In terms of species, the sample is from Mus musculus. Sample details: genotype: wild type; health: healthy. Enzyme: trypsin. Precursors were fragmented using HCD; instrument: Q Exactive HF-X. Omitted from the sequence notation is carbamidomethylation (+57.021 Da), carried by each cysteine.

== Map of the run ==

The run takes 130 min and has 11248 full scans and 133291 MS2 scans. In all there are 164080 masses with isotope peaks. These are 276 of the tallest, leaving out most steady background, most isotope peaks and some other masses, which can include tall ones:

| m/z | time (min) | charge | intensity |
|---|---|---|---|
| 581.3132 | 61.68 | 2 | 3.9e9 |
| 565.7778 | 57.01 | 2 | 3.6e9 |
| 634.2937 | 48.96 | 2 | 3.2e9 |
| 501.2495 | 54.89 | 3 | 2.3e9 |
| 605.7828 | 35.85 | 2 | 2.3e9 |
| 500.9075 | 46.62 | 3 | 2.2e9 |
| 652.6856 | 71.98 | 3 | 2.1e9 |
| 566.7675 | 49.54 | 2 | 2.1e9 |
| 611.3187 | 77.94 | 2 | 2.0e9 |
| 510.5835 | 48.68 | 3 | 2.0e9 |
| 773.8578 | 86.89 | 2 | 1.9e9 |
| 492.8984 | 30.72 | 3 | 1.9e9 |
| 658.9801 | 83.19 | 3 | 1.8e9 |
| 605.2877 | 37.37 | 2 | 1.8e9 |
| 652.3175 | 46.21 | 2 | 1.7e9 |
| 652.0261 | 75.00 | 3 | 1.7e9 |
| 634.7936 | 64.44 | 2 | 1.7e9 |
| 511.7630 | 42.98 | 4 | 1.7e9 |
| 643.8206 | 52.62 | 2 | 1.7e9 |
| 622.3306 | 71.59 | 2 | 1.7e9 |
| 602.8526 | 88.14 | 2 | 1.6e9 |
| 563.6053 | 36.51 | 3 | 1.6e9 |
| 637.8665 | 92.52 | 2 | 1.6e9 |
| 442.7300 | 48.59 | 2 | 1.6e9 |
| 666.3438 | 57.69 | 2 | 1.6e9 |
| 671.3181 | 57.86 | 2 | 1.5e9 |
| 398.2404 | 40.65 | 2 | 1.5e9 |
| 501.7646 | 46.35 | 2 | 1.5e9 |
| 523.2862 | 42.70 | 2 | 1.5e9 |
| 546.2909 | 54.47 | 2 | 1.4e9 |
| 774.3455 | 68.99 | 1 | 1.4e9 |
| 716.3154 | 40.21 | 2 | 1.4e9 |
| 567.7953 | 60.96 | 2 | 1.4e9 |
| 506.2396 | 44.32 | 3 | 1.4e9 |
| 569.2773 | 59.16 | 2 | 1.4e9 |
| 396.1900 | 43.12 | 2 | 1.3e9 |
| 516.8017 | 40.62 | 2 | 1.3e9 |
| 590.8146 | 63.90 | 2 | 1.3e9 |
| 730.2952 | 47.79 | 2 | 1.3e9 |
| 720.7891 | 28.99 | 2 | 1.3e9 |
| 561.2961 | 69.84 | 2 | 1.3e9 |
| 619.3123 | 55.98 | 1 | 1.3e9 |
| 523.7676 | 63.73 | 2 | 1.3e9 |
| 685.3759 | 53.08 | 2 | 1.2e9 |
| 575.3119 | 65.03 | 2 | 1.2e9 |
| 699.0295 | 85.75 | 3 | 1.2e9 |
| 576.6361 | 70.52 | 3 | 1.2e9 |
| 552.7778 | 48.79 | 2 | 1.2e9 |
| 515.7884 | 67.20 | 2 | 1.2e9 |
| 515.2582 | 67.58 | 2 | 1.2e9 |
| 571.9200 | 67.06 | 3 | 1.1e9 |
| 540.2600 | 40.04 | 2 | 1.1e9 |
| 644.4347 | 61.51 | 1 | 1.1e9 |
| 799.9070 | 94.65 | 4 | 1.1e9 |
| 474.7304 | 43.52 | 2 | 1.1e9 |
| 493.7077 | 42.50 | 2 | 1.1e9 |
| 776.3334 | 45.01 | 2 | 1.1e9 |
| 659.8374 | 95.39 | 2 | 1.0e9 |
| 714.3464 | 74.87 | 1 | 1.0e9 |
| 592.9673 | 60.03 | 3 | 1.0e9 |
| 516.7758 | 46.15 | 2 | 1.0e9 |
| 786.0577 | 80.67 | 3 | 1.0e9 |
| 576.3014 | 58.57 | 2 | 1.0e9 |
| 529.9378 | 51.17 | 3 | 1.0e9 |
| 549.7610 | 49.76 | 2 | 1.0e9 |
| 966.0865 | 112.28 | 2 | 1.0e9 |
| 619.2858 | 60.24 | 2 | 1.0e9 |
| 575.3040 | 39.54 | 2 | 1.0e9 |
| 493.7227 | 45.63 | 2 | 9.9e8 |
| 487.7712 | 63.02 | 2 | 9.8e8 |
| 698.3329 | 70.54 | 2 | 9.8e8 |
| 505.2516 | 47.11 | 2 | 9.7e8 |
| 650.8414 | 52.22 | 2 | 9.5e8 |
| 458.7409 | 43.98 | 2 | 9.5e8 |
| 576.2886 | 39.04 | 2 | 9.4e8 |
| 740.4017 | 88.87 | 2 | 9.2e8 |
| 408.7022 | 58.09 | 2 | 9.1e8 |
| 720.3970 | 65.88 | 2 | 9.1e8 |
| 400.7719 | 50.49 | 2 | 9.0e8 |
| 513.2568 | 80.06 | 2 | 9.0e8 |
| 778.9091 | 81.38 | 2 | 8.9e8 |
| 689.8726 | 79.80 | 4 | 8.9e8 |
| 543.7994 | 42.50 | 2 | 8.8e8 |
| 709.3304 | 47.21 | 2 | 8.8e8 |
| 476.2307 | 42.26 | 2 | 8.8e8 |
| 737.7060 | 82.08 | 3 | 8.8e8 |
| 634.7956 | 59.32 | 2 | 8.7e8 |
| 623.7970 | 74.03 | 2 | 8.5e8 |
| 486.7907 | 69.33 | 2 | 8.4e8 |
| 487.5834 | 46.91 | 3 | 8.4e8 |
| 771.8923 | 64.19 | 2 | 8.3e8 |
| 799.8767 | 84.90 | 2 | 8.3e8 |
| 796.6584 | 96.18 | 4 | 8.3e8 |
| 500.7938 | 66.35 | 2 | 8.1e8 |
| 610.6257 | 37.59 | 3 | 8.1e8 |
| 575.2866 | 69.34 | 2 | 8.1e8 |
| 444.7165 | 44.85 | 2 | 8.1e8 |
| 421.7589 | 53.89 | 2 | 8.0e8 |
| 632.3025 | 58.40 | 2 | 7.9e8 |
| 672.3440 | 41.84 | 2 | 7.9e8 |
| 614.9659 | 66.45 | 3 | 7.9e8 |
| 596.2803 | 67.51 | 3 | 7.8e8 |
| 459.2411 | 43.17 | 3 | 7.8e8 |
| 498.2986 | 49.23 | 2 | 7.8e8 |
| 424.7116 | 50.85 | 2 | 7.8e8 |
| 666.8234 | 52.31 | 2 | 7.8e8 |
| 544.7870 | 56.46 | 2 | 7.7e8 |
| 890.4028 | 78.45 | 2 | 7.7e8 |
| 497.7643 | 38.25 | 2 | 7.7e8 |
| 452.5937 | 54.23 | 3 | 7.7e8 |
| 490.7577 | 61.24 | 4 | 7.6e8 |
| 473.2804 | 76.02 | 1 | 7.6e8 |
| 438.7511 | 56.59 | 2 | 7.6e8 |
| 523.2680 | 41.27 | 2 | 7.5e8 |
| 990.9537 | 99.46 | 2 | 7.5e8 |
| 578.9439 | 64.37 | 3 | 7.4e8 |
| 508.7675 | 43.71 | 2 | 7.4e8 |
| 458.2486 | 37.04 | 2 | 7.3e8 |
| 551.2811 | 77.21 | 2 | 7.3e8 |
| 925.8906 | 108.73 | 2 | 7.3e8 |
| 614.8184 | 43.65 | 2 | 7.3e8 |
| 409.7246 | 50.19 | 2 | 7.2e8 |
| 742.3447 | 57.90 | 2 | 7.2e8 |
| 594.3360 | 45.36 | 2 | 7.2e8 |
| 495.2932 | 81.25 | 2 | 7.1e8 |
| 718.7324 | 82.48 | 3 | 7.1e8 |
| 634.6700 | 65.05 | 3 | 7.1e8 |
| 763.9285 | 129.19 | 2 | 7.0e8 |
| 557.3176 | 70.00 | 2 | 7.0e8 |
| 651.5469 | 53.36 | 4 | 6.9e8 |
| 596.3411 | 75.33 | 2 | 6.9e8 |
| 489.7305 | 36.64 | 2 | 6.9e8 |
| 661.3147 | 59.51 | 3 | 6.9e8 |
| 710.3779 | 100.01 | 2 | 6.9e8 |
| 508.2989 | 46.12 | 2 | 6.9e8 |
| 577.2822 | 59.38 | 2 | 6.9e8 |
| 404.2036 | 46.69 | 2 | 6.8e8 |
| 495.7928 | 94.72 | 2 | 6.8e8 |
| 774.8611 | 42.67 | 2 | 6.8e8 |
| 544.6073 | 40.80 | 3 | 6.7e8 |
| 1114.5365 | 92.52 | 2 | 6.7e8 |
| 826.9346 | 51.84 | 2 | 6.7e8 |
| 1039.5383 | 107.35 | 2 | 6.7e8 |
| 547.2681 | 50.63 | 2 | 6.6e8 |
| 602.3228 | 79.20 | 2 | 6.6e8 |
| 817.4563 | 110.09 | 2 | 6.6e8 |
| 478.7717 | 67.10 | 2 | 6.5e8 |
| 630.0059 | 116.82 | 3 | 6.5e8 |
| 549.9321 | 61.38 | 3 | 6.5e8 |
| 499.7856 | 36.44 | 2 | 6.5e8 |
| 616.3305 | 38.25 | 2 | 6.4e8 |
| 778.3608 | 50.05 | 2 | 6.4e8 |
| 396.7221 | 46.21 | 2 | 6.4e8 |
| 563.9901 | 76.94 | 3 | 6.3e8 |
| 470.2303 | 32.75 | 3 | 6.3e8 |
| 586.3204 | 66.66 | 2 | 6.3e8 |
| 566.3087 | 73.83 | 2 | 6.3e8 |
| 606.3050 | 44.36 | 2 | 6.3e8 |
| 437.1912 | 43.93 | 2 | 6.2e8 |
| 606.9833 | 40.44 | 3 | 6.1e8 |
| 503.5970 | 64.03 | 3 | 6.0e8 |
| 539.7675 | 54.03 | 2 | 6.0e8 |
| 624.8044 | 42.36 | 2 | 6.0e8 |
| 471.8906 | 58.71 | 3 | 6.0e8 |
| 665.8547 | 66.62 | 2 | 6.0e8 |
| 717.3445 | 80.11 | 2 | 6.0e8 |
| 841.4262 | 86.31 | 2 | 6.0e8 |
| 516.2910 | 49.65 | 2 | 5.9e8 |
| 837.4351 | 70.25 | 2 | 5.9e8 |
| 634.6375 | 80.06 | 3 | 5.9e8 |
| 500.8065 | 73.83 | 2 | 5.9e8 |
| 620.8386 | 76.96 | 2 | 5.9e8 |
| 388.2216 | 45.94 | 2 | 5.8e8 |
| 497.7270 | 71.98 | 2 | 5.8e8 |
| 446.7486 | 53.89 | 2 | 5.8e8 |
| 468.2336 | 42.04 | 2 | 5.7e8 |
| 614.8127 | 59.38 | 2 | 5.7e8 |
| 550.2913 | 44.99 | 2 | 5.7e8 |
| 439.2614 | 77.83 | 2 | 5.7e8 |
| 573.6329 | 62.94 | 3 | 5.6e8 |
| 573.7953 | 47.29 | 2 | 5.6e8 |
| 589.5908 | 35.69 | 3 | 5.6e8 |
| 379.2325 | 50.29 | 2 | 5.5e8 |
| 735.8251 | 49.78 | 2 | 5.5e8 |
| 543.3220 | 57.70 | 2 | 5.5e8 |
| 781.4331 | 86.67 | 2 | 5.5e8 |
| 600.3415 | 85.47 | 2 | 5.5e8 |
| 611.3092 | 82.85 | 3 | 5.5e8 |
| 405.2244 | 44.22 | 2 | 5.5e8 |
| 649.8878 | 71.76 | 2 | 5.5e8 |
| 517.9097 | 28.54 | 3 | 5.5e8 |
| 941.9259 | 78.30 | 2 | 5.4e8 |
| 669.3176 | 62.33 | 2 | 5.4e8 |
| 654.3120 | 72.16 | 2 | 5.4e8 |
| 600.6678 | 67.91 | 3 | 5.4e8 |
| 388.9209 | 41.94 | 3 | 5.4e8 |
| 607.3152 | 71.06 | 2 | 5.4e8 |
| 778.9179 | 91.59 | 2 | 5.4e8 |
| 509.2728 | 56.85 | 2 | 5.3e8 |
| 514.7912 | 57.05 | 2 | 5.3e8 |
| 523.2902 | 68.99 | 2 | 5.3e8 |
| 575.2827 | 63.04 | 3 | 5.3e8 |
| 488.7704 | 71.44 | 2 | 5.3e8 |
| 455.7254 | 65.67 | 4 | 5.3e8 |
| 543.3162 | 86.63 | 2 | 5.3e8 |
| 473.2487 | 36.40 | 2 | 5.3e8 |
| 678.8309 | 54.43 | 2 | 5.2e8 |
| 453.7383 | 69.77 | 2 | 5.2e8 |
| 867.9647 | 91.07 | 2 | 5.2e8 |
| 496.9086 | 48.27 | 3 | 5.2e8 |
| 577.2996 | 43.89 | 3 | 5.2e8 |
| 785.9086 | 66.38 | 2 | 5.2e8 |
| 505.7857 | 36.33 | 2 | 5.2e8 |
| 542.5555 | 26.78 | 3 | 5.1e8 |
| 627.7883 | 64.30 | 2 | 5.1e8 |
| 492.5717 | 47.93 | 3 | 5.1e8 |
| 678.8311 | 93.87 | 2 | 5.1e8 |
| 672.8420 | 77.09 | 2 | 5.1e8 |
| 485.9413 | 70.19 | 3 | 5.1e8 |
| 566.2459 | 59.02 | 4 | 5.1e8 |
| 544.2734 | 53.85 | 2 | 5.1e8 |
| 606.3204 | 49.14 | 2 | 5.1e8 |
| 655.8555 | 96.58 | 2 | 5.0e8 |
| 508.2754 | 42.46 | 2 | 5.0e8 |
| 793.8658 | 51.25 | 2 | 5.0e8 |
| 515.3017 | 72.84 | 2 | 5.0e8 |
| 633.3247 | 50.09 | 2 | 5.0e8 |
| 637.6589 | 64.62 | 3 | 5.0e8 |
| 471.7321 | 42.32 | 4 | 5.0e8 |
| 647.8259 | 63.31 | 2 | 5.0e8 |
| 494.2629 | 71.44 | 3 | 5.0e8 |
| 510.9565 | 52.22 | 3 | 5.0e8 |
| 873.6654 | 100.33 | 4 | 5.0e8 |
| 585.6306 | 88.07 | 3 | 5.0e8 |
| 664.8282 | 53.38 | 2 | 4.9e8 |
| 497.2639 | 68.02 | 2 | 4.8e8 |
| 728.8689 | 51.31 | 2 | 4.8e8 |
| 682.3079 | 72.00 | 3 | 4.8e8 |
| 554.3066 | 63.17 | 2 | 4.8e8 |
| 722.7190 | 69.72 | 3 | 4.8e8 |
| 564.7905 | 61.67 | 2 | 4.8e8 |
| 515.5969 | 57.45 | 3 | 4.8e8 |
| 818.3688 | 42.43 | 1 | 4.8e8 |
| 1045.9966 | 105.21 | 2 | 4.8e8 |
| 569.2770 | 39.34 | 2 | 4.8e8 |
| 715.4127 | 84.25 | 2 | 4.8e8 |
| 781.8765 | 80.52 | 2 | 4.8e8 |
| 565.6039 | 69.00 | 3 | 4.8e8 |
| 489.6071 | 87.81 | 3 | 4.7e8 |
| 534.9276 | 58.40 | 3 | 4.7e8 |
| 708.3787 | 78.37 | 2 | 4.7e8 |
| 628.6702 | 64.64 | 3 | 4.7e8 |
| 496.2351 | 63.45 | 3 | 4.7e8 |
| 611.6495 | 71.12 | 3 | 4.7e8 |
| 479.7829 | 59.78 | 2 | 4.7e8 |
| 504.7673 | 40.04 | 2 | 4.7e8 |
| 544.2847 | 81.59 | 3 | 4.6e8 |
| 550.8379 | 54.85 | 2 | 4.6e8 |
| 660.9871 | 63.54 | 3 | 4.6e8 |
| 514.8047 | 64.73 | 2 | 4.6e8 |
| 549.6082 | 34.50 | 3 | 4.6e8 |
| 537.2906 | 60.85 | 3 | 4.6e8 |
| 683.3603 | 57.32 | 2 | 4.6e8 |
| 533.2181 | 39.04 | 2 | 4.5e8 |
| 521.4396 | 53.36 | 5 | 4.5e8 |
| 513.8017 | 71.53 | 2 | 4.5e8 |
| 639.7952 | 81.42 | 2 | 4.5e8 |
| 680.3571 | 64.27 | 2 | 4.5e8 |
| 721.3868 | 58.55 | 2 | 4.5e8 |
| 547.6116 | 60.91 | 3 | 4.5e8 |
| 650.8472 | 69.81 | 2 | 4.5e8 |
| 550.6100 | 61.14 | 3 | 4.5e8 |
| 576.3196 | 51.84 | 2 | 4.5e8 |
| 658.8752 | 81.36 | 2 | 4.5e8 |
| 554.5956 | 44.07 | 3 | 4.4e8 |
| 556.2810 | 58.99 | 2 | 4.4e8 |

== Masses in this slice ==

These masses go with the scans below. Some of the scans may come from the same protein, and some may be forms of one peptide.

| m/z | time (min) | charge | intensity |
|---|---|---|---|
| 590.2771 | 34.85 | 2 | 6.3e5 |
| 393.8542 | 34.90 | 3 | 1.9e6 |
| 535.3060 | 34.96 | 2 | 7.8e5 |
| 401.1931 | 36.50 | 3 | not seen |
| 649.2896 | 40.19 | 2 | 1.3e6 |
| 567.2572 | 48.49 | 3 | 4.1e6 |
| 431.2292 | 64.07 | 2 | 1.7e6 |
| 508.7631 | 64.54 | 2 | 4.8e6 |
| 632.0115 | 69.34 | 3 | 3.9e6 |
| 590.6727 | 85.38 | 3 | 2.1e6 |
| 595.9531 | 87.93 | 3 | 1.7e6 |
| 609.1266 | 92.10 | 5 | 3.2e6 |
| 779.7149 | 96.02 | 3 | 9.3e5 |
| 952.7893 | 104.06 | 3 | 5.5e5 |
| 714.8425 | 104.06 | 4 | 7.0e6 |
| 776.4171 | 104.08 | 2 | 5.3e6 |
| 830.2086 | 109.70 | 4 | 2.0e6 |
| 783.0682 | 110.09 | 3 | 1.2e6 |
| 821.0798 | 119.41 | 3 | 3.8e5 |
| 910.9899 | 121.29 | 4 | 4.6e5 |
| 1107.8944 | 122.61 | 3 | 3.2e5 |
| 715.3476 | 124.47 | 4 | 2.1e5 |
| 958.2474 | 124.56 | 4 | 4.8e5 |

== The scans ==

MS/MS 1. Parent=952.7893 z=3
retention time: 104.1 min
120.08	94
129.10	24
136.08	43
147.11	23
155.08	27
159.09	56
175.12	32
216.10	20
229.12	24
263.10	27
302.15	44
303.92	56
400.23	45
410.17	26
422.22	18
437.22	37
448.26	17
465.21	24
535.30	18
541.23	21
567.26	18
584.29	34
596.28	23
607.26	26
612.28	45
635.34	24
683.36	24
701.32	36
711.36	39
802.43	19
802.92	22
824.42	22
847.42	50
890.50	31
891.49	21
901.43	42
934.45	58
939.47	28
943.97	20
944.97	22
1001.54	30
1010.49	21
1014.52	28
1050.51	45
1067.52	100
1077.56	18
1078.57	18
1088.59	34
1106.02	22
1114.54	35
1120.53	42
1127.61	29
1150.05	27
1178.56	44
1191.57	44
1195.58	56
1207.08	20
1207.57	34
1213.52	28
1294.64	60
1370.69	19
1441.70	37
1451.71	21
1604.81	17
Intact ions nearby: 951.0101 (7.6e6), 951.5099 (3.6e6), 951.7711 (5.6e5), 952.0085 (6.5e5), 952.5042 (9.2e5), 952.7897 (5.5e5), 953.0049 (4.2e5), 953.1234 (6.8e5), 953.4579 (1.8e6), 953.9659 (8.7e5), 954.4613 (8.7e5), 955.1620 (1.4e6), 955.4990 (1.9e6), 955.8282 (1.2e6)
Top hit: LDSQNAQGYEWIFIAWSPDHSHVR - high
From: Twinfilin-1 (Twf1, Q91YR1)
Fragment assignments: y1 (175.12), y5 (635.34), y7 (847.42), y8 (934.45), y9 (1120.53), y10 (1191.57), y10^2 (596.28), y12 (1451.71), y17^2 (1050.51), y18^2 (1114.54), y19^2 (1150.05), y20^2 (1207.08), b2 (229.12), y18-17^2 (1106.02), b5-17 (541.23), imm(F) (120.08), imm(Y) (136.08), imm(W) (159.09), y20^2+i (1207.57)

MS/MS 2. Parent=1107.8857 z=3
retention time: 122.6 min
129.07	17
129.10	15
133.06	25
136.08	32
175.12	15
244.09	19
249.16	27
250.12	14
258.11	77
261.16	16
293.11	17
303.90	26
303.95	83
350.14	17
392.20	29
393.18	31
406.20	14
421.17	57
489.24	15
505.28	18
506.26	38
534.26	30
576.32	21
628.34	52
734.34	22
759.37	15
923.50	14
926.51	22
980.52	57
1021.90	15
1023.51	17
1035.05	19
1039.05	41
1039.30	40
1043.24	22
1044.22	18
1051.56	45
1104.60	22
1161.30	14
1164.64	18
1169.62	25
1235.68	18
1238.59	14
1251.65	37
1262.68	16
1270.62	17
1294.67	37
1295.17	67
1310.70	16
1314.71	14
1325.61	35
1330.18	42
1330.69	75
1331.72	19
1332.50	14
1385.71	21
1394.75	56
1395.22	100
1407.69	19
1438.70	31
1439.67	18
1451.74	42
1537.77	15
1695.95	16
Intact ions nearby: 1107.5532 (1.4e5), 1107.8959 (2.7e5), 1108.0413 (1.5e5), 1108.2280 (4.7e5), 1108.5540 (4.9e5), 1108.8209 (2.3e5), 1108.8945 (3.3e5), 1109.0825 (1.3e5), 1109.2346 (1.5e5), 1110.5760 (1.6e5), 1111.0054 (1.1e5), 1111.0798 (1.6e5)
Top hit: AGEYIEASYMNLQRPYTVAIAGYALALMNK - fairly high
From: Complement C3 (C3, P01027)
Fragment assignments: y2 (261.16), y3 (392.20), y4 (505.28), y5 (576.32), y8 (923.50), y9 (980.52), y10 (1051.56), y11 (1164.64), y12 (1235.68), y17^2 (926.51), y21^2 (1169.62), y23^2 (1294.67), y24^2 (1330.18), b2 (129.07), b3 (258.11), b4 (421.17), b5 (534.26), b7 (734.34), y1-18 (129.10), y25-18^2 (1385.71), a4 (393.18), a5 (506.26), internal GEY (350.14), internal EYI (406.20), imm(Y) (136.08), y23^2+i (1295.17), y24^2+i (1330.69)

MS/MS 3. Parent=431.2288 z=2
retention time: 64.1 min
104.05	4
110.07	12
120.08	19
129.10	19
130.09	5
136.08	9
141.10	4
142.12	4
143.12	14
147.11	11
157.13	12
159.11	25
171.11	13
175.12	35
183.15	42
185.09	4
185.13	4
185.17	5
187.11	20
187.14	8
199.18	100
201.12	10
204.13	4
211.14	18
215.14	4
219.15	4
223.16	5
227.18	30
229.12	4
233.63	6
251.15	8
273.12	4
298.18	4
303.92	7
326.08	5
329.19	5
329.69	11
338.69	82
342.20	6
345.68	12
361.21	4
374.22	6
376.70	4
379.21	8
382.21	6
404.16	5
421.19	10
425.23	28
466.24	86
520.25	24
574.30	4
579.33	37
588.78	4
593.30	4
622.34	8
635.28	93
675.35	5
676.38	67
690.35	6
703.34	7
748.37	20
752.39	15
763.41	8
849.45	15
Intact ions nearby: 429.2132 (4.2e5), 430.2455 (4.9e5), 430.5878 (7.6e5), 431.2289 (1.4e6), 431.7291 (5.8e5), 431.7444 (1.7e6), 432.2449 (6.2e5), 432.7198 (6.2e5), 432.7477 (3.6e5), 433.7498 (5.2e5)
Top hit: LLDVMDR - high
From: Interferon regulatory factor 6 (Irf6, P97431)
Fragment assignments: y1 (175.12), y3 (421.19), y4 (520.25), y5 (635.28), y6 (748.37), b2 (227.18), b3 (342.20), y2-17 (273.12), y3-17 (404.16), a2 (199.18), imm(M) (104.05)
Probably mixed in: VSPLSFGR [z=2] - b2 (187.11), y3 (379.21), y4 (466.24), y5 (579.33), y6 (676.38), y7 (763.41)

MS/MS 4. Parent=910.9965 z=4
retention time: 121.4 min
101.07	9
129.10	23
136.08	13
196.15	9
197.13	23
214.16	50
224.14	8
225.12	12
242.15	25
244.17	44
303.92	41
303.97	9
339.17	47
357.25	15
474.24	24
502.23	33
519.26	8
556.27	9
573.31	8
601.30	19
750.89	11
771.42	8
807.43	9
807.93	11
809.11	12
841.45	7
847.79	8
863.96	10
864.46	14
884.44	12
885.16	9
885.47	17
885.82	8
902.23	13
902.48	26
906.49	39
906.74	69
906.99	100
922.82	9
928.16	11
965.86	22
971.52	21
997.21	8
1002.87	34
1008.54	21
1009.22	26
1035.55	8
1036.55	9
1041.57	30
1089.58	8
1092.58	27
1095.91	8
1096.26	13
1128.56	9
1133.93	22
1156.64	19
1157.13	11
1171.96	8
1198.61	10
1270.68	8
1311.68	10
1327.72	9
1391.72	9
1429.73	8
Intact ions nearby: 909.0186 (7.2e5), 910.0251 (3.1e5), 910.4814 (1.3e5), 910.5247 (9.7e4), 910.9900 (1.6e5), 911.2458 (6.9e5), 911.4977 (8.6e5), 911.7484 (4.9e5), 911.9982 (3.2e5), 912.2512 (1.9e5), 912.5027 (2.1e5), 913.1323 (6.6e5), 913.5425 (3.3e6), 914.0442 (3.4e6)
Top hit: QLNYVQLEIDIKNETIILANTENTELRDLPK - high
From: Twinfilin-1 (Twf1, Q91YR1)
Fragment assignments: y2 (244.17), y3 (357.25), y12 (1429.73), y13^2 (750.89), y14^2 (807.43), y15^2 (863.96), y18^2 (1035.55), y19^2 (1092.58), y20^2 (1156.64), y20^3 (771.42), y21^3 (809.11), y22^2 (1270.68), y23^3 (885.16), y24^2 (1391.72), y24^3 (928.16), y25^3 (965.86), y26^3 (1008.54), y27^3 (1041.57), y28^3 (1095.91), y29^3 (1133.93), b2 (242.15), b4 (519.26), y1-18 (129.10), b2-18 (224.14), b2-17 (225.12), b3-17 (339.17), b4-17 (502.23), b5-17 (601.30), b7-18 (841.45), b10-18 (1198.61), b11-18 (1311.68), a1 (101.07), a2 (214.16), p-18^4 (906.49), p-17^4 (906.74), imm(Y) (136.08), y14^2+i (807.93), y15^2+i (864.46), p-17^4+i (906.99)

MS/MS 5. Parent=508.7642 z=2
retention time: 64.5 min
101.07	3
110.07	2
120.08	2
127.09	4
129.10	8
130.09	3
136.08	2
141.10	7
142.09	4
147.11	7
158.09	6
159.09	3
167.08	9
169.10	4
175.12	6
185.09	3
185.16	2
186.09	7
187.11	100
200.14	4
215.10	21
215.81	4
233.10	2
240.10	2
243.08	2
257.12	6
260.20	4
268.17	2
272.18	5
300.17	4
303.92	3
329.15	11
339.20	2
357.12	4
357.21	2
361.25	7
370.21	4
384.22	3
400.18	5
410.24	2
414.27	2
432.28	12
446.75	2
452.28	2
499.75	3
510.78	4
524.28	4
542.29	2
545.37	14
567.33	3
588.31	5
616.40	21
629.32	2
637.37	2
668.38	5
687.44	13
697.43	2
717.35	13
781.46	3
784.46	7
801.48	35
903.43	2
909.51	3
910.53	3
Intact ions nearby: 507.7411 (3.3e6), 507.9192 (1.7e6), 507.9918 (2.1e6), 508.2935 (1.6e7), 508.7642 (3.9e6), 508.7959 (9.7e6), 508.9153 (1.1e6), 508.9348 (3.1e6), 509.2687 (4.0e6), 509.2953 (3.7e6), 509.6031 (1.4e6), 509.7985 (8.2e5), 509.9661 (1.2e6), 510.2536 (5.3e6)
Top hit: LWELQGDR - fairly high
From: UMP-CMP kinase 2, mitochondrial (Cmpk2, Q3U5Q7)
Fragment assignments: y1 (175.12), y5 (588.31), y6 (717.35), y7 (903.43), b2 (300.17), b4 (542.29), y1-17 (158.09), b4-18 (524.28), a2 (272.18), p-18^2 (499.75), imm(Q) (101.07), imm(W) (159.09)

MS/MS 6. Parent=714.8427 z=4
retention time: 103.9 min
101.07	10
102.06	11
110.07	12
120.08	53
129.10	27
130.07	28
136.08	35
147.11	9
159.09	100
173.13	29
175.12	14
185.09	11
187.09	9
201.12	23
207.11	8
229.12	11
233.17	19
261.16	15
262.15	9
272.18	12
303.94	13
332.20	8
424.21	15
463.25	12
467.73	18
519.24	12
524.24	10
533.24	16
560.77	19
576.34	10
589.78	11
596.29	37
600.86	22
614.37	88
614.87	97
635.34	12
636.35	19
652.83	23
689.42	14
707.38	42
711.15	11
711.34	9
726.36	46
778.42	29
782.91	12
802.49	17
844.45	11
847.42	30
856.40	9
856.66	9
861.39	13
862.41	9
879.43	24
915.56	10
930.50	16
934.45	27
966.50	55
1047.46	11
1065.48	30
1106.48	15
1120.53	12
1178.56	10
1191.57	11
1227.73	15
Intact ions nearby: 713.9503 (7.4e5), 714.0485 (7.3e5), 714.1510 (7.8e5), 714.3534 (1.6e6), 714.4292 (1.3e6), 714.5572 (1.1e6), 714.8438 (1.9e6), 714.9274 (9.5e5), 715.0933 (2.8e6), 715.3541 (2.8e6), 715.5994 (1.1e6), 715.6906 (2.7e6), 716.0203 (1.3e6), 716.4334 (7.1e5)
The same neutral mass as scan 1, at another charge and at about the same time. Recurring here: scan 1's b2, y1, y5, y7, y8, y9, y10 and y10^2.
Top hit: LDSQNAQGYEWIFIAWSPDHSHVR - fairly high
From: Twinfilin-1 (Twf1, Q91YR1)
Fragment assignments: y1 (175.12), y5 (635.34), y7 (847.42), y7^2 (424.21), y8 (934.45), y8^2 (467.73), y9 (1120.53), y9^2 (560.77), y10 (1191.57), y10^2 (596.29), y11^2 (652.83), y12^2 (726.36), y13^2 (782.91), b2 (229.12), b10 (1106.48), a2 (201.12), internal FIA (332.20), imm(Q) (101.07), imm(E) (102.06), imm(H) (110.07), imm(F) (120.08), imm(Y) (136.08), imm(W) (159.09)
Probably mixed in: VGSHPEGGASWLSTAANFLSR [z=3] - y2 (262.15), y5 (636.35), y6 (707.38), y7 (778.42), y9 (966.50), b11 (1065.48), b12 (1178.56)

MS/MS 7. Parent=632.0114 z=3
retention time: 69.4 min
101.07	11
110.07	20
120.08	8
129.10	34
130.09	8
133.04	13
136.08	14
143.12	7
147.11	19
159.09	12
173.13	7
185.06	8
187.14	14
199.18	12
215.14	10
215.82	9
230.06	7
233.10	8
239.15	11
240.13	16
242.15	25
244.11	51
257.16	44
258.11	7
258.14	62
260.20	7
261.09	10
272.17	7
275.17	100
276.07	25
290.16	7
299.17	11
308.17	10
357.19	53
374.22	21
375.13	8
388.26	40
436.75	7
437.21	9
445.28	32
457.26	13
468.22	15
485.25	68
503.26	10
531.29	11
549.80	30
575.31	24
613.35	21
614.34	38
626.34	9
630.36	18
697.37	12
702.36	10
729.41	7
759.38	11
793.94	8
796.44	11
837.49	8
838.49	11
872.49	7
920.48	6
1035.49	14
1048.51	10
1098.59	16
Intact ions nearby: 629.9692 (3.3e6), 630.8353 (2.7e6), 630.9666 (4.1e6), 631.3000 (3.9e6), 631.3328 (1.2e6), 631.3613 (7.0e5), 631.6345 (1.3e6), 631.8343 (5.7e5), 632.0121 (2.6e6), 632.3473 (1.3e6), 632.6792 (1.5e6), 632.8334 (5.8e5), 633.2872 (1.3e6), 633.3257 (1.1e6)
Top hit: GIHELFVPENKVDQIR - fairly high
From: Bifunctional 3'-phosphoadenosine 5'-phosphosulfate synthase 2 (Papss2, O88428)
Fragment assignments: y4 (531.29), y5 (630.36), y7 (872.49), y7^2 (436.75), y9 (1098.59), y9^2 (549.80), y12^2 (729.41), y13^2 (793.94), y14^3 (575.31), b3 (308.17), b4 (437.21), b6 (697.37), b7 (796.44), b3-18 (290.16), a2 (143.12), p-17^3 (626.34), imm(Q) (101.07), imm(H) (110.07), imm(F) (120.08)

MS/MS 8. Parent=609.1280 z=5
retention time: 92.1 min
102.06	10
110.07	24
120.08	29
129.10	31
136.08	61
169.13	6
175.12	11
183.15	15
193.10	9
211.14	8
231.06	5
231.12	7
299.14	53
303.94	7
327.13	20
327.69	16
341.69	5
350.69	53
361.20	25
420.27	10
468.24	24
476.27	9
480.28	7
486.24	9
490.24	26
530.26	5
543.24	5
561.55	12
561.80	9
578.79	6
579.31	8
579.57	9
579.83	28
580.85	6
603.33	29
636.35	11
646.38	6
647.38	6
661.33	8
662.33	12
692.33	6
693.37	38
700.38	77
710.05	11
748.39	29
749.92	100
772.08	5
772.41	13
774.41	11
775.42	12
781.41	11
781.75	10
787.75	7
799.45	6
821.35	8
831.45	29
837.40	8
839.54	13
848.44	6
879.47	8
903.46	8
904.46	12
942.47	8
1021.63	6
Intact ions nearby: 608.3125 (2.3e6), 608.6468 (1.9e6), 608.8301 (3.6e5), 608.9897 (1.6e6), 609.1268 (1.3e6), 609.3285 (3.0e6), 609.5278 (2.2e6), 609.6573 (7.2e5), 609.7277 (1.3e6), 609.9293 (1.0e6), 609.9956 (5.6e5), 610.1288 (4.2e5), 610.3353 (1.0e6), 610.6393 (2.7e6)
Top hit: GYKHPVLLLHPLGGWTKDDDVPLEWR - fairly high
From: Bifunctional 3'-phosphoadenosine 5'-phosphosulfate synthase 2 (Papss2, O88428)
Fragment assignments: y1 (175.12), y2 (361.20), y3 (490.24), y4 (603.33), y5 (700.38), y5^2 (350.69), y6 (799.45), y14^2 (837.40), y16^2 (942.47), b4 (486.24), b6^2 (341.69), b9 (1021.63), b19^3 (710.05), b20^3 (748.39), b21^3 (781.41), b4-18 (468.24), a2 (193.10), imm(E) (102.06), imm(H) (110.07), imm(Y) (136.08)

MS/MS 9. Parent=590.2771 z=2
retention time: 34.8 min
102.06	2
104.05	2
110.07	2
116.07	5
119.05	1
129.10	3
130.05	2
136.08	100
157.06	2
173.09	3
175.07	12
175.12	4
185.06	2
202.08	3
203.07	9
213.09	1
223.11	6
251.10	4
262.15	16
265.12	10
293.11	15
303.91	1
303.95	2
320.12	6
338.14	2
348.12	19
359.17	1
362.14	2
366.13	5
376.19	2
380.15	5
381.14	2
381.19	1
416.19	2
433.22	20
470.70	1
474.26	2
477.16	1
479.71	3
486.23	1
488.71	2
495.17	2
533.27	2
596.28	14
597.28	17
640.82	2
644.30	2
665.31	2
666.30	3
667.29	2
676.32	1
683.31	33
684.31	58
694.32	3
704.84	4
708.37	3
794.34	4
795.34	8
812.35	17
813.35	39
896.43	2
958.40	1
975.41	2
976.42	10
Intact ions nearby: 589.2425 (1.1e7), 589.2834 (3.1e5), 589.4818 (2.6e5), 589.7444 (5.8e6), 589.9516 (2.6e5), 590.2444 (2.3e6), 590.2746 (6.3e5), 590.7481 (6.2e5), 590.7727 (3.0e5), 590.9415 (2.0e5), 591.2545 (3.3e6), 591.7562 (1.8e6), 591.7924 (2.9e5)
Top hit: DPAGMPHPETK - fairly high
From: Bifunctional 3'-phosphoadenosine 5'-phosphosulfate synthase 2 (Papss2, O88428)
Fragment assignments: y4 (474.26), y6 (708.37), y8 (896.43), b2 (213.09), y1-18 (129.10), imm(E) (102.06), imm(M) (104.05), imm(H) (110.07)
Probably mixed in: DSYESYGNSR [z=2] - y1 (175.12), b2 (203.07), y2 (262.15), b3 (366.13), y3 (376.19), y4 (433.22), b4 (495.17), y5 (596.28), y6 (683.31), y7 (812.35), y8 (975.41)

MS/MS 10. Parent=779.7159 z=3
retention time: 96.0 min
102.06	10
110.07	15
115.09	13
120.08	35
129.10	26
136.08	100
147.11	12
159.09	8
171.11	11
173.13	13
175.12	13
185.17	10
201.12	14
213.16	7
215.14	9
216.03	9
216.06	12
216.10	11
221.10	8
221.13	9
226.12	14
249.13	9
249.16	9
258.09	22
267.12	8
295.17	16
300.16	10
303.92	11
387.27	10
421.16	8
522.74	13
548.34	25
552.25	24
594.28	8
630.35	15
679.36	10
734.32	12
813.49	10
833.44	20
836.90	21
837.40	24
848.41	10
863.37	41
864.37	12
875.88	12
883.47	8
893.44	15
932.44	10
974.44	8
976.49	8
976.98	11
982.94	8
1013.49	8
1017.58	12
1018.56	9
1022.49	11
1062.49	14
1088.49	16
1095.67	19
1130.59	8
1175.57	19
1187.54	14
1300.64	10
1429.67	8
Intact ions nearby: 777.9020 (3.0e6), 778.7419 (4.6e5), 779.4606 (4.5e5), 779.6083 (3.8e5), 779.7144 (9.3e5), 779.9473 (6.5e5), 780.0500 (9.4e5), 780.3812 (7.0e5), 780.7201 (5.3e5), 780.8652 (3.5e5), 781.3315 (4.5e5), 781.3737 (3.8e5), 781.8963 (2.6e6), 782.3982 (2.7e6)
Top hit: RYGPMEEPQVIEKDLPCYL - high
From: Phospholipid hydroperoxide glutathione peroxidase GPX4 (Gpx4, O70325)
Fragment assignments: y2 (295.17), y4 (552.25), y15^2 (932.44), b6 (734.32), b7 (863.37), b9 (1088.49), b10 (1187.54), b10^2 (594.28), b11 (1300.64), b12 (1429.67), b14^2 (836.90), b15^2 (893.44), imm(E) (102.06), imm(Y) (136.08), b14^2+i (837.40)

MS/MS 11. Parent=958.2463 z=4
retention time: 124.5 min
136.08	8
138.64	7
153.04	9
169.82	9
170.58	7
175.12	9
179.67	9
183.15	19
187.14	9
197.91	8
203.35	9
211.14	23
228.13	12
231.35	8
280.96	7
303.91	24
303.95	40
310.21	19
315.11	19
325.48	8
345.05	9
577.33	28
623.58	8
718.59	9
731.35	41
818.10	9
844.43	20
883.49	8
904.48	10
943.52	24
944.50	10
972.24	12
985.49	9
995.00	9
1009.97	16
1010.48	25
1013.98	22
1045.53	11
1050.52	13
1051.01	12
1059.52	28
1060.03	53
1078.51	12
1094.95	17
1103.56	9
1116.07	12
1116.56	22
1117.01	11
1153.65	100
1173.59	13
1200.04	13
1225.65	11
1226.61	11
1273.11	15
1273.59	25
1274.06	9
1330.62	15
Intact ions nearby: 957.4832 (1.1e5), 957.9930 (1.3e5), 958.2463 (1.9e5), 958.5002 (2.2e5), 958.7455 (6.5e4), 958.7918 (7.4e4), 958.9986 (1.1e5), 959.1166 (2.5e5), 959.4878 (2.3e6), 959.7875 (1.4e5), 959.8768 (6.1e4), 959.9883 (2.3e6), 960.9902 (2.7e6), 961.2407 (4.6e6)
Top hit: EKEYLQTLHFDTLLDDGVINMSIPIVLPVSADDK as its M+1 isotope - very low; else EKEYLQTLHFDTLLDDGVIN[+0.9840]MSIPIVLPVSADDK - very low; else EKEYLQ[+0.9840]TLHFDTLLDDGVINMSIPIVLPVSADDK - very low
From: a variant or close relative of Bifunctional 3'-phosphoadenosine 5'-phosphosulfate synthase 2 (Papss2, O88428), if the peptide is right
Fragment assignments for the first candidate: y7 (731.35), y8 (844.43), y9 (943.52), y11 (1153.65), y11^2 (577.33), b17^2 (1009.97), b18^2 (1059.52), b19^2 (1116.07), b18-18^2 (1050.52), b18-17^2 (1051.01), b22-18^2 (1273.11), b22-17^2 (1273.59), internal PIV (310.21), imm(Y) (136.08), b17^2+i (1010.48)

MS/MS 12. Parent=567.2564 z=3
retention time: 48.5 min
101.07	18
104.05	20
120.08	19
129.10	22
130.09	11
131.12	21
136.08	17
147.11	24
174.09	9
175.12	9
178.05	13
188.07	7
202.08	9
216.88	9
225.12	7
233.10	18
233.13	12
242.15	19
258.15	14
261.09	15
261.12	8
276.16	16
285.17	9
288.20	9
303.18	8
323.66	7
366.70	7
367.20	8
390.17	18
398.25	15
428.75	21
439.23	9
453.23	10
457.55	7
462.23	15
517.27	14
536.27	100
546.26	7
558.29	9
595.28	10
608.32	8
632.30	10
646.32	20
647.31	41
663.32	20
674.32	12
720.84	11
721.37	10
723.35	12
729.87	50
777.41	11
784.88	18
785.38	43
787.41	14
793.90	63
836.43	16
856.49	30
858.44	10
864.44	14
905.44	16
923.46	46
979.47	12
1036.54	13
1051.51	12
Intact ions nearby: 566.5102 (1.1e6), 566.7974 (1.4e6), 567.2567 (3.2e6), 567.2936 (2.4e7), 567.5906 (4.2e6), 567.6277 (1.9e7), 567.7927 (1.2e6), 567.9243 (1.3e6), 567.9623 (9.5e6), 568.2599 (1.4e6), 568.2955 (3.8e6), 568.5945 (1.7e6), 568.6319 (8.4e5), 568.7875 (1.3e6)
Top hit: MENPSCHLVDASPSR - fairly high
From: UMP-CMP kinase 2, mitochondrial (Cmpk2, Q3U5Q7)
Fragment assignments: y1 (175.12), y5 (517.27), y6 (632.30), y12^2 (663.32), b2 (261.09), a2 (233.10), imm(M) (104.05)

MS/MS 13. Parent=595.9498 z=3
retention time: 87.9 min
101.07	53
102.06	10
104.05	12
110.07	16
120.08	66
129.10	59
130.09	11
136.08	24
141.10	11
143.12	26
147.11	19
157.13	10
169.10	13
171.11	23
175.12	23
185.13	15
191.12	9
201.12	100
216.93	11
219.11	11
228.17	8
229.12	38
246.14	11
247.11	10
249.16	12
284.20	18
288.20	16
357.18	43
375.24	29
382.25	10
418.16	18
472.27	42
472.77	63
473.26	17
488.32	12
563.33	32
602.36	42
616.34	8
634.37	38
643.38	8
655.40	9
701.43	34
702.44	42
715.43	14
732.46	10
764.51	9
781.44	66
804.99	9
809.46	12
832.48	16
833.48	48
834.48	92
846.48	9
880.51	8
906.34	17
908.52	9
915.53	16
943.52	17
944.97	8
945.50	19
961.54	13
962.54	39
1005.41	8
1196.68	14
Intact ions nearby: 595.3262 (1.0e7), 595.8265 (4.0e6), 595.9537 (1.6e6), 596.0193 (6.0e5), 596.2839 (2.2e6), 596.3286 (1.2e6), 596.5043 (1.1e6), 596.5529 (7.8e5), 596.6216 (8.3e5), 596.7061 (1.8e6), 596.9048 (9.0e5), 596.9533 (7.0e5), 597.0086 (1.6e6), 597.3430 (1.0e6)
Top hit: CKDMNADAVFAFQLR - fairly high
From: Bifunctional 3'-phosphoadenosine 5'-phosphosulfate synthase 2 (Papss2, O88428)
Fragment assignments: y1 (175.12), y2 (288.20), y4 (563.33), y5 (634.37), y6 (781.44), y7 (880.51), b7^2 (418.16), b8 (906.34), b9 (1005.41), imm(Q) (101.07), imm(M) (104.05), imm(F) (120.08)
Probably mixed in: DLQMVNISLR [z=2] - b2 (229.12), b3 (357.18), y3 (375.24), y4 (488.32), y5 (602.36), y6 (701.43), y7 (832.48)

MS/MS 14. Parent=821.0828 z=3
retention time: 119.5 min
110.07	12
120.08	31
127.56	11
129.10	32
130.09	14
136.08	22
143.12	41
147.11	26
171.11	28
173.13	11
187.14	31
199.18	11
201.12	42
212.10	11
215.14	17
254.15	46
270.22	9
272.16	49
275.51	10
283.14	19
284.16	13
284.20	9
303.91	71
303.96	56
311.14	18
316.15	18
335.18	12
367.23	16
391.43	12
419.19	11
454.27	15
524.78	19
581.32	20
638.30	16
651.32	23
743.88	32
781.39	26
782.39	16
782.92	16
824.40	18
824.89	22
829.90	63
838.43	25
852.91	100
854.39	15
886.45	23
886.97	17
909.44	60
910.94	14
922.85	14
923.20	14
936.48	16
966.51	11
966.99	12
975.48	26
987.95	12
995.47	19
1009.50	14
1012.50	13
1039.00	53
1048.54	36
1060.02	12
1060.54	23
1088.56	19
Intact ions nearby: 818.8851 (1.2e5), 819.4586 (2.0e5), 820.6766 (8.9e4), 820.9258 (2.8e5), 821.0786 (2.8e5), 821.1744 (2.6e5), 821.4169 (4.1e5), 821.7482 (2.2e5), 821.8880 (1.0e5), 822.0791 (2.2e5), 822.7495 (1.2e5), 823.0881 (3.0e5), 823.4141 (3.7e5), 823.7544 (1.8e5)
Top hit: GLTLSW[+31.9898]IGDGNNILHSIMMSAAK - fairly high
From: Ornithine transcarbamylase, mitochondrial (Otc, P11725)
Fragment assignments: y1 (147.11), y6 (638.30), y8 (838.43), y10 (1088.56), y14^2 (743.88), y16^2 (829.90), y17^2 (886.45), y18^2 (995.47), y19^2 (1039.00), b2 (171.11), b3 (272.16), b9 (975.48), y1-18 (129.10), y1-17 (130.09), y2-17 (201.12), y6-17^2 (311.14), b3-18 (254.15), b4-18 (367.23), b5-18 (454.27), a2 (143.12), internal LSW[+31.9898] (419.19), imm(H) (110.07)

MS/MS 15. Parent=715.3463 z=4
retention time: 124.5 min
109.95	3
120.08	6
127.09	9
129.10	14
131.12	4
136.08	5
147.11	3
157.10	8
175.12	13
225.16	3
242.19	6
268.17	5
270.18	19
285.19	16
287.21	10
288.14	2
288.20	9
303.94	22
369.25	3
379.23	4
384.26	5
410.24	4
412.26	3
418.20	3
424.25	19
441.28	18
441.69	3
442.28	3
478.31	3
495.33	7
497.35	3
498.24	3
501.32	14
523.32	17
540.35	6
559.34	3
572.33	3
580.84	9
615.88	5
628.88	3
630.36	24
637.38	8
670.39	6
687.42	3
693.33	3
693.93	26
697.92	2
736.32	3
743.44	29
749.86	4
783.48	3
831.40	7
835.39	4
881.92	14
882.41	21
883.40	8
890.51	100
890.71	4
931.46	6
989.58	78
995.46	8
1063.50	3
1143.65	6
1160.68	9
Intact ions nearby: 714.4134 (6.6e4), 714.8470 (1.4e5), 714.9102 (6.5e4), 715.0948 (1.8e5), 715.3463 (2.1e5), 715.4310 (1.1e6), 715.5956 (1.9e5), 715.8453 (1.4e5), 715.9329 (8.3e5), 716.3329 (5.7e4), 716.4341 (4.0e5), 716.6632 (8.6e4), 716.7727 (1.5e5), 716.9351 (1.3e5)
Top hit: ECHGLVDALVTYINHALDVGKCEDK as its M+2 isotope - fairly high
From: Plakophilin-3 (Pkp3, Q9QY23)
Fragment assignments: y1 (147.11), y6 (736.32), y7 (835.39), y7^2 (418.20), y9 (1063.50), y12^2 (693.33), y13^2 (749.86), y14^2 (831.40), y15^2 (881.92), y16^2 (931.46), b8^2 (441.69), b9 (995.46), b9^2 (498.24), y1-18 (129.10), imm(Y) (136.08)

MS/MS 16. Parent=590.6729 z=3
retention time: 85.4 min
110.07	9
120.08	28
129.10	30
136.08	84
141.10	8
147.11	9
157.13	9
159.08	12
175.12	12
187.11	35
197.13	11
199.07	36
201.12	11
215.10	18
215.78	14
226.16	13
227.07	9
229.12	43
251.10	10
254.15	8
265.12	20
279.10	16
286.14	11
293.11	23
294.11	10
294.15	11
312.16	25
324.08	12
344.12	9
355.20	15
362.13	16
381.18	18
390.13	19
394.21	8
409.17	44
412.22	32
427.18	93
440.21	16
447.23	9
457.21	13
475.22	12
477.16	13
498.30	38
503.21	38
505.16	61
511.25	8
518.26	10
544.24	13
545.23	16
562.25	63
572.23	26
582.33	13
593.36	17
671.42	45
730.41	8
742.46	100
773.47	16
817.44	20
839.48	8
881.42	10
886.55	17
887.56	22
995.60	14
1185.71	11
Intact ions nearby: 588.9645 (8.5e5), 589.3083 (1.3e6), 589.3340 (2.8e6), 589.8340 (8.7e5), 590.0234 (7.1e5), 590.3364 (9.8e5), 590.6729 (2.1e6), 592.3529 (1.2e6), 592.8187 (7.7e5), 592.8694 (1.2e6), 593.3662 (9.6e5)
Top hit: DVALGQPVVLACSALKK as its M+1 isotope - very low
From: Probable gluconokinase (Idnk, Q8R0J8), if the peptide is right
Fragment assignments: y1 (147.11), y11 (1185.71), y11^2 (593.36), b2 (215.10), b3 (286.14), y1-18 (129.10), a2 (187.11)

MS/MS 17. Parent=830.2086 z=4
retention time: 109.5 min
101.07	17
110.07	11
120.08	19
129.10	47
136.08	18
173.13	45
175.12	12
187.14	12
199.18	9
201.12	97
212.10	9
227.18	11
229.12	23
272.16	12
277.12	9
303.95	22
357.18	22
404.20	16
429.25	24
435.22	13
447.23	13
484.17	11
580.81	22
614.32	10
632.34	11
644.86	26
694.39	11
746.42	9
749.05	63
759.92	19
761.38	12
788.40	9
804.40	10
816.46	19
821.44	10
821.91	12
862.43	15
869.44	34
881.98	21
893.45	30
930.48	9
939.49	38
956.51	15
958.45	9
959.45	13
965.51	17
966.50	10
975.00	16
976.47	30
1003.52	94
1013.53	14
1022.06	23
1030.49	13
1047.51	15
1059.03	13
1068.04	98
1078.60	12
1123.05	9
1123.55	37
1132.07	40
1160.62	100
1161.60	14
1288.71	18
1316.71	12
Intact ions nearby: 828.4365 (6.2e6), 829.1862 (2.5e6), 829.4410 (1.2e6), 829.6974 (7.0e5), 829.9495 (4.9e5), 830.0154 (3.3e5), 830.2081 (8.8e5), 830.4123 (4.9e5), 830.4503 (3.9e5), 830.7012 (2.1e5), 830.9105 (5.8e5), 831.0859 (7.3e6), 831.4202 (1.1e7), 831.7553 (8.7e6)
Top hit: KQLNYVQLEIDIKNETIILANTENTELR as its M+2 isotope - fairly high
From: Twinfilin-1 (Twf1, Q91YR1)
Fragment assignments: y1 (175.12), y5 (632.34), y6 (761.38), y7 (862.43), y8 (976.47), y9 (1047.51), b6 (746.42), b16^2 (965.51), b17^2 (1022.06), b18^2 (1078.60), y5-18 (614.32), y8-18 (958.45), y8-17 (959.45), y9-17 (1030.49), b2-18^2 (120.08), b16-18^2 (956.51), b17-17^2 (1013.53), imm(Q) (101.07), imm(Y) (136.08)

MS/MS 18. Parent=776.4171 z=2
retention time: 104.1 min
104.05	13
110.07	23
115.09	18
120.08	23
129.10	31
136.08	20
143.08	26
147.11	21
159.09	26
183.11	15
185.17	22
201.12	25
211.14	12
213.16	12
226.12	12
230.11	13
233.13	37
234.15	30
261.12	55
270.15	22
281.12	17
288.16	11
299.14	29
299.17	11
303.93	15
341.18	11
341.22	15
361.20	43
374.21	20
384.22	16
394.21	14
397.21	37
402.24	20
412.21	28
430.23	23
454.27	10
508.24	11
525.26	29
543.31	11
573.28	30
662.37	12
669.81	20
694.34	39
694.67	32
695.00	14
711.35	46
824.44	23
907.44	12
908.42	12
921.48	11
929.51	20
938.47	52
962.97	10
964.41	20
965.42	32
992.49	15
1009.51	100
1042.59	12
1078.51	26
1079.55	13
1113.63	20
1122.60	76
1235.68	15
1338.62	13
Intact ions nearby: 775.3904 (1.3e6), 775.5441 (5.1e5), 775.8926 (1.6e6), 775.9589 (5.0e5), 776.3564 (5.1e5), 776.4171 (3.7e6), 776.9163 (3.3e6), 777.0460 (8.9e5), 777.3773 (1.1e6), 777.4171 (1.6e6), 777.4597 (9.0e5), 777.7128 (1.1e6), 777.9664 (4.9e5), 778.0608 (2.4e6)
Top hit: AASSLLANLWQYSK - fairly high
From: Plakophilin-3 (Pkp3, Q9QY23)
Fragment assignments: y1 (147.11), y2 (234.15), y3 (397.21), y5 (711.35), y6 (824.44), y7 (938.47), y8 (1009.51), y9 (1122.60), y10 (1235.68), b2 (143.08), b3 (230.11), b5 (430.23), b6 (543.31), y1-18 (129.10), y4-17 (508.24), y8-17 (992.49), b4-18 (299.14), a2 (115.09), a5 (402.24), internal SL-18 (183.11), internal SL (201.12), internal SSL-18 (270.15), internal SSL (288.16), internal LAN (299.17), imm(Y) (136.08), imm(W) (159.09)

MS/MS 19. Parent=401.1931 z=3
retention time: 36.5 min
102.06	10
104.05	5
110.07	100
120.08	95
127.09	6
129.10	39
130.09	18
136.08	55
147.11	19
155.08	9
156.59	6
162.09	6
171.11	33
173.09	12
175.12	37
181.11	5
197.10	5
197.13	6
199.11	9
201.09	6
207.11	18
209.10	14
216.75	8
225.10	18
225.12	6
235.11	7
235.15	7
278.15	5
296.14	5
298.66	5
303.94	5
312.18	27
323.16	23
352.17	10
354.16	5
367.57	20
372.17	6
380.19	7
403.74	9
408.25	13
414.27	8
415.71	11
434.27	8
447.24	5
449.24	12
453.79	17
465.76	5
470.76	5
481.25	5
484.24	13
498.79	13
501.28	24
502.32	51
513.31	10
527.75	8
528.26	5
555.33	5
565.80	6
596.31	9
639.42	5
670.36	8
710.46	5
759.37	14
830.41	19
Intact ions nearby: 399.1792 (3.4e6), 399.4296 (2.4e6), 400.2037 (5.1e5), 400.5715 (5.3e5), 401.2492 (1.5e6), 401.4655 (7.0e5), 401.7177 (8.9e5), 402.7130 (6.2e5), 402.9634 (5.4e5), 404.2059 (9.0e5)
Top hit: FSHAYFHHR - high
From: MOB-like protein phocein (Mob4, Q6PEB6)
Fragment assignments: y1 (175.12), y2 (312.18), y2^2 (156.59), y3 (449.24), y3^2 (225.12), y4 (596.31), y4^2 (298.66), y5 (759.37), y5^2 (380.19), y6 (830.41), y6^2 (415.71), y7^2 (484.24), y7^3 (323.16), y8^2 (527.75), y8^3 (352.17), b2 (235.11), b3 (372.17), b3-18 (354.16), a2 (207.11), internal HA-28 (181.11), internal SH-28 (197.10), internal HA (209.10), internal SH (225.10), internal SHA (296.14), imm(H) (110.07), imm(F) (120.08), imm(Y) (136.08)

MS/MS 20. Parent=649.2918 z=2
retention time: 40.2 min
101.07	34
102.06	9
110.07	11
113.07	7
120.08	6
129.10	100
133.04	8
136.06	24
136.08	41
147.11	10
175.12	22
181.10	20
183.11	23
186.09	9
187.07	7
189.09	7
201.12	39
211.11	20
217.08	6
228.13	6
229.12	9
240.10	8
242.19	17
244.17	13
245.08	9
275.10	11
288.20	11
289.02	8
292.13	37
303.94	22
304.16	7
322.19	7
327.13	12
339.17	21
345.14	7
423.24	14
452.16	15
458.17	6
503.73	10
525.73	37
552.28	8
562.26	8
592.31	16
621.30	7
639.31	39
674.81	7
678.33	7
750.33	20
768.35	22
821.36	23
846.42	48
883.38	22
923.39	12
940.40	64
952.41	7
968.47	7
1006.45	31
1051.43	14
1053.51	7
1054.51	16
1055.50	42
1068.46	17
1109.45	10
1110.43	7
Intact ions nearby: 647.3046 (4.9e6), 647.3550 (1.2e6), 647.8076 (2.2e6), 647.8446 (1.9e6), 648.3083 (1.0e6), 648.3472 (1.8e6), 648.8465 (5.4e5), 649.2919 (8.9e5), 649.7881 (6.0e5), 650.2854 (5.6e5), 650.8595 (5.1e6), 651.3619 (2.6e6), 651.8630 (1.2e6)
Top hit: YQCPAGCLSNK - fairly high
From: Cysteine-rich secretory protein LCCL domain-containing 2 (Crispld2, Q8BZQ2)
Fragment assignments: y1 (147.11), y6 (678.33), y8 (846.42), y9 (1006.45), y9^2 (503.73), b2 (292.13), b3 (452.16), y1-18 (129.10), b2-17 (275.10), imm(Q) (101.07), imm(C(cam)) (133.04), imm(Y) (136.08)

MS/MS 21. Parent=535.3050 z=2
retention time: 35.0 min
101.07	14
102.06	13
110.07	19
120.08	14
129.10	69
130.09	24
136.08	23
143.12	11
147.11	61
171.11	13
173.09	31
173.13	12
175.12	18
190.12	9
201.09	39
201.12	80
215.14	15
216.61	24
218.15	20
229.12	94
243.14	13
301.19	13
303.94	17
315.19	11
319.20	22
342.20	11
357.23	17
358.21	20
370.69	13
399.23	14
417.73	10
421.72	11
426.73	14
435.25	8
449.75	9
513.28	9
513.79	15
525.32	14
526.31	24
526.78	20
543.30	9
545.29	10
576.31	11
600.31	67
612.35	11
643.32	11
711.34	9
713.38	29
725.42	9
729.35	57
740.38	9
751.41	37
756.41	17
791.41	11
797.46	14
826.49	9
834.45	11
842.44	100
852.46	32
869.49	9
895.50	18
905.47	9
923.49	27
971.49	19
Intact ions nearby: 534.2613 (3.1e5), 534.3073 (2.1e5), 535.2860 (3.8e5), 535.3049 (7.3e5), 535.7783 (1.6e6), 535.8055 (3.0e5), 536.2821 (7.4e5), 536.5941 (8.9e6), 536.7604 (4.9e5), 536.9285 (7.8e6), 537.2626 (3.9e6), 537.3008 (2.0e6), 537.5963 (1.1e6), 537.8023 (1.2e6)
Top hit: SIRPAPETAK - high
From: Complement C3 (C3, P01027)
Fragment assignments: y1 (147.11), y2 (218.15), y3 (319.20), y5 (545.29), y7 (713.38), y8 (869.49), y8^2 (435.25), b2 (201.12), b3 (357.23), b5 (525.32), b7 (751.41), b8 (852.46), b8^2 (426.73), b9 (923.49), y1-18 (129.10), y1-17 (130.09), y3-18 (301.19), b8-18 (834.45), b8-18^2 (417.73), a2 (173.13), a9 (895.50), p-18^2 (526.31), p-17^2 (526.78), imm(E) (102.06)

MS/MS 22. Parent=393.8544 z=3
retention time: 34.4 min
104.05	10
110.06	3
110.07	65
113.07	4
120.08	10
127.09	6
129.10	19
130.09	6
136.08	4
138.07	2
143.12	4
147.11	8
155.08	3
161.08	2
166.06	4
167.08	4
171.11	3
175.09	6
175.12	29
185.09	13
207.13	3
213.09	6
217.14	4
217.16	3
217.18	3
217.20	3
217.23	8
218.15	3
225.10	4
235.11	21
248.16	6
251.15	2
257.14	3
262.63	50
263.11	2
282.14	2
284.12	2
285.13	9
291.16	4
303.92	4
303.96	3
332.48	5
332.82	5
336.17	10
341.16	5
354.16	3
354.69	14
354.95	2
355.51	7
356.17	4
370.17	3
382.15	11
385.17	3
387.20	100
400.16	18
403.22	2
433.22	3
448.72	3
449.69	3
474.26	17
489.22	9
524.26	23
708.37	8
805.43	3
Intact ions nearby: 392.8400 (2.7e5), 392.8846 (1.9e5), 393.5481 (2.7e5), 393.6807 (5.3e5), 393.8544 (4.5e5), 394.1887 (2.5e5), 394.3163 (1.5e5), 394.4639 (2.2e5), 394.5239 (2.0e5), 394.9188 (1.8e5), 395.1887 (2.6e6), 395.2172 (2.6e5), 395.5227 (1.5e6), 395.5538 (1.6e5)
Same neutral mass as scan 9, at another charge and at about the same time. Shared peaks include scan 9's b2, y4 and y6.
Top hit: DPAGMPHPETK - high
From: Bifunctional 3'-phosphoadenosine 5'-phosphosulfate synthase 2 (Papss2, O88428)
Fragment assignments: y1 (147.11), y2 (248.16), y4 (474.26), y6 (708.37), y6^2 (354.69), y8^2 (448.72), y10^3 (355.51), b2 (213.09), b3 (284.12), y1-18 (129.10), y1-17 (130.09), a2 (185.09), imm(M) (104.05), imm(H) (110.07)

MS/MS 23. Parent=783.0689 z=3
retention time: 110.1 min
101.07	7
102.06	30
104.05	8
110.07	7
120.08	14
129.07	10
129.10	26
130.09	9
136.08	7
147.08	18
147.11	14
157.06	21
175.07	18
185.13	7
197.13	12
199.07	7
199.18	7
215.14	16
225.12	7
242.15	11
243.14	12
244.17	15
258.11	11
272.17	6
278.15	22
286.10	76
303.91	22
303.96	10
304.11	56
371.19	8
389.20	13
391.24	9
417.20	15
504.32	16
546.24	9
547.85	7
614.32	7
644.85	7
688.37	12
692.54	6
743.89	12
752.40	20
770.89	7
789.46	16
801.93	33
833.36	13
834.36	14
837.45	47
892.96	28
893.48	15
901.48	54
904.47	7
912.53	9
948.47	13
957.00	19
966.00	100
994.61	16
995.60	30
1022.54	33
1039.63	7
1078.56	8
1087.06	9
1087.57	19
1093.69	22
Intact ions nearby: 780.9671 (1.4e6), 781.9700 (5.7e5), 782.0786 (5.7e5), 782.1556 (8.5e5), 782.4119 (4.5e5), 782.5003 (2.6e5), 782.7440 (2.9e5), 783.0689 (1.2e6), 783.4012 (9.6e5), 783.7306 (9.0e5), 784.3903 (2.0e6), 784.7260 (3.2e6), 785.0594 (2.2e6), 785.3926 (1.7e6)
Top hit: SSEIEQAVQSLDRN[+0.9840]GIDLLMK - fairly high
From: Actin-related protein 2/3 complex subunit 5-like protein (Arpc5l, Q9D898)
Fragment assignments: y1 (147.11), y2 (278.15), y3 (391.24), y4 (504.32), y7 (789.46), y11^2 (644.85), y12^2 (688.37), y13^2 (752.40), y14^2 (801.93), y15^2 (837.45), y16^2 (901.48), y17^2 (966.00), y18^2 (1022.54), y19^2 (1087.06), b2 (175.07), b3 (304.11), b4 (417.20), b5 (546.24), y1-18 (129.10), y1-17 (130.09), y13-17^2 (743.89), y16-17^2 (892.96), y17-18^2 (957.00), y19-17^2 (1078.56), b2-18 (157.06), b3-18 (286.10), a2 (147.08), a4 (389.20), internal EI-28 (215.14), internal EI-18 (225.12), internal EI (243.14), internal EQ (258.11), internal IEQ (371.19), imm(Q) (101.07), imm(E) (102.06), imm(M) (104.05), y19^2+i (1087.57)

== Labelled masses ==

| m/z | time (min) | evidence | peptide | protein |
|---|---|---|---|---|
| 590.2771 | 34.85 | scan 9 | DPAGMPHPETK | Papss2 |
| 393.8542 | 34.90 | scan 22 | DPAGMPHPETK | Papss2 |
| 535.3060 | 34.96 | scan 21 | SIRPAPETAK | C3 |
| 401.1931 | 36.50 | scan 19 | FSHAYFHHR | Mob4 |
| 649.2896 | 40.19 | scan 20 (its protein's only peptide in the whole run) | YQCPAGCLSNK | Crispld2 (rests on one peptide) |
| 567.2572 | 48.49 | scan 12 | MENPSCHLVDASPSR | Cmpk2 |
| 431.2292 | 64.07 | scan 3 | LLDVMDR | Irf6 |
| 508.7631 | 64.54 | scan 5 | LWELQGDR | Cmpk2 |
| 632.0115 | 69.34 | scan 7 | GIHELFVPENKVDQIR | Papss2 |
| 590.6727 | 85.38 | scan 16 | DVALGQPVVLACSALKK as its M+1 isotope (only a guess) | Idnk, if the peptide is right |
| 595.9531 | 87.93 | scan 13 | CKDMNADAVFAFQLR | Papss2 |
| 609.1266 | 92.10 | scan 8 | GYKHPVLLLHPLGGWTKDDDVPLEWR | Papss2 |
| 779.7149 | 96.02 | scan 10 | RYGPMEEPQVIEKDLPCYL | Gpx4 |
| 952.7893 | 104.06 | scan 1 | LDSQNAQGYEWIFIAWSPDHSHVR | Twf1 |
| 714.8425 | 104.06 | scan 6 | LDSQNAQGYEWIFIAWSPDHSHVR | Twf1 |
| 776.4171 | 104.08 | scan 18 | AASSLLANLWQYSK | Pkp3 |
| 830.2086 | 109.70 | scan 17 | KQLNYVQLEIDIKNETIILANTENTELR as its M+2 isotope | Twf1 |
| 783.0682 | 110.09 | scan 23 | SSEIEQAVQSLDRN[+0.9840]GIDLLMK | Arpc5l |
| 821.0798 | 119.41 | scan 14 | GLTLSW[+31.9898]IGDGNNILHSIMMSAAK | Otc |
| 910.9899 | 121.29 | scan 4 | QLNYVQLEIDIKNETIILANTENTELRDLPK | Twf1 |
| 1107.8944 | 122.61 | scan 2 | AGEYIEASYMNLQRPYTVAIAGYALALMNK | C3 |
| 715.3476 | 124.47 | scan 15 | ECHGLVDALVTYINHALDVGKCEDK as its M+2 isotope | Pkp3 |
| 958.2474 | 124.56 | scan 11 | EKEYLQTLHFDTLLDDGVINMSIPIVLPVSADDK as its M+1 isotope (only a guess) | a variant or close relative of Papss2, if the peptide is right |

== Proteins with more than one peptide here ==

- Scans 1, 4, 6 and 17: 3 peptides of Twinfilin-1 (Twf1, Q91YR1). These scans cover residues 73-96 and 196-227 of its 350 residues.
- Scans 2 and 21: 2 peptides of Complement C3 (C3, P01027). These scans cover residues 1172-1201 and 1366-1375 of its 1663 residues.
- Scans 5 and 12: 2 peptides of UMP-CMP kinase 2, mitochondrial (Cmpk2, Q3U5Q7). These scans cover residues 176-183 and 417-431 of its 447 residues.
- Scans 7, 8, 9, 13 and 22: 4 peptides of Bifunctional 3'-phosphoadenosine 5'-phosphosulfate synthase 2 (Papss2, O88428). These scans cover residues 224-239, 403-417, 439-464 and 519-529 of its 621 residues. Scan 11 may belong here too.
- Scans 15 and 18: 2 peptides of Plakophilin-3 (Pkp3, Q9QY23). These scans cover residues 498-522 and 766-779 of its 797 residues.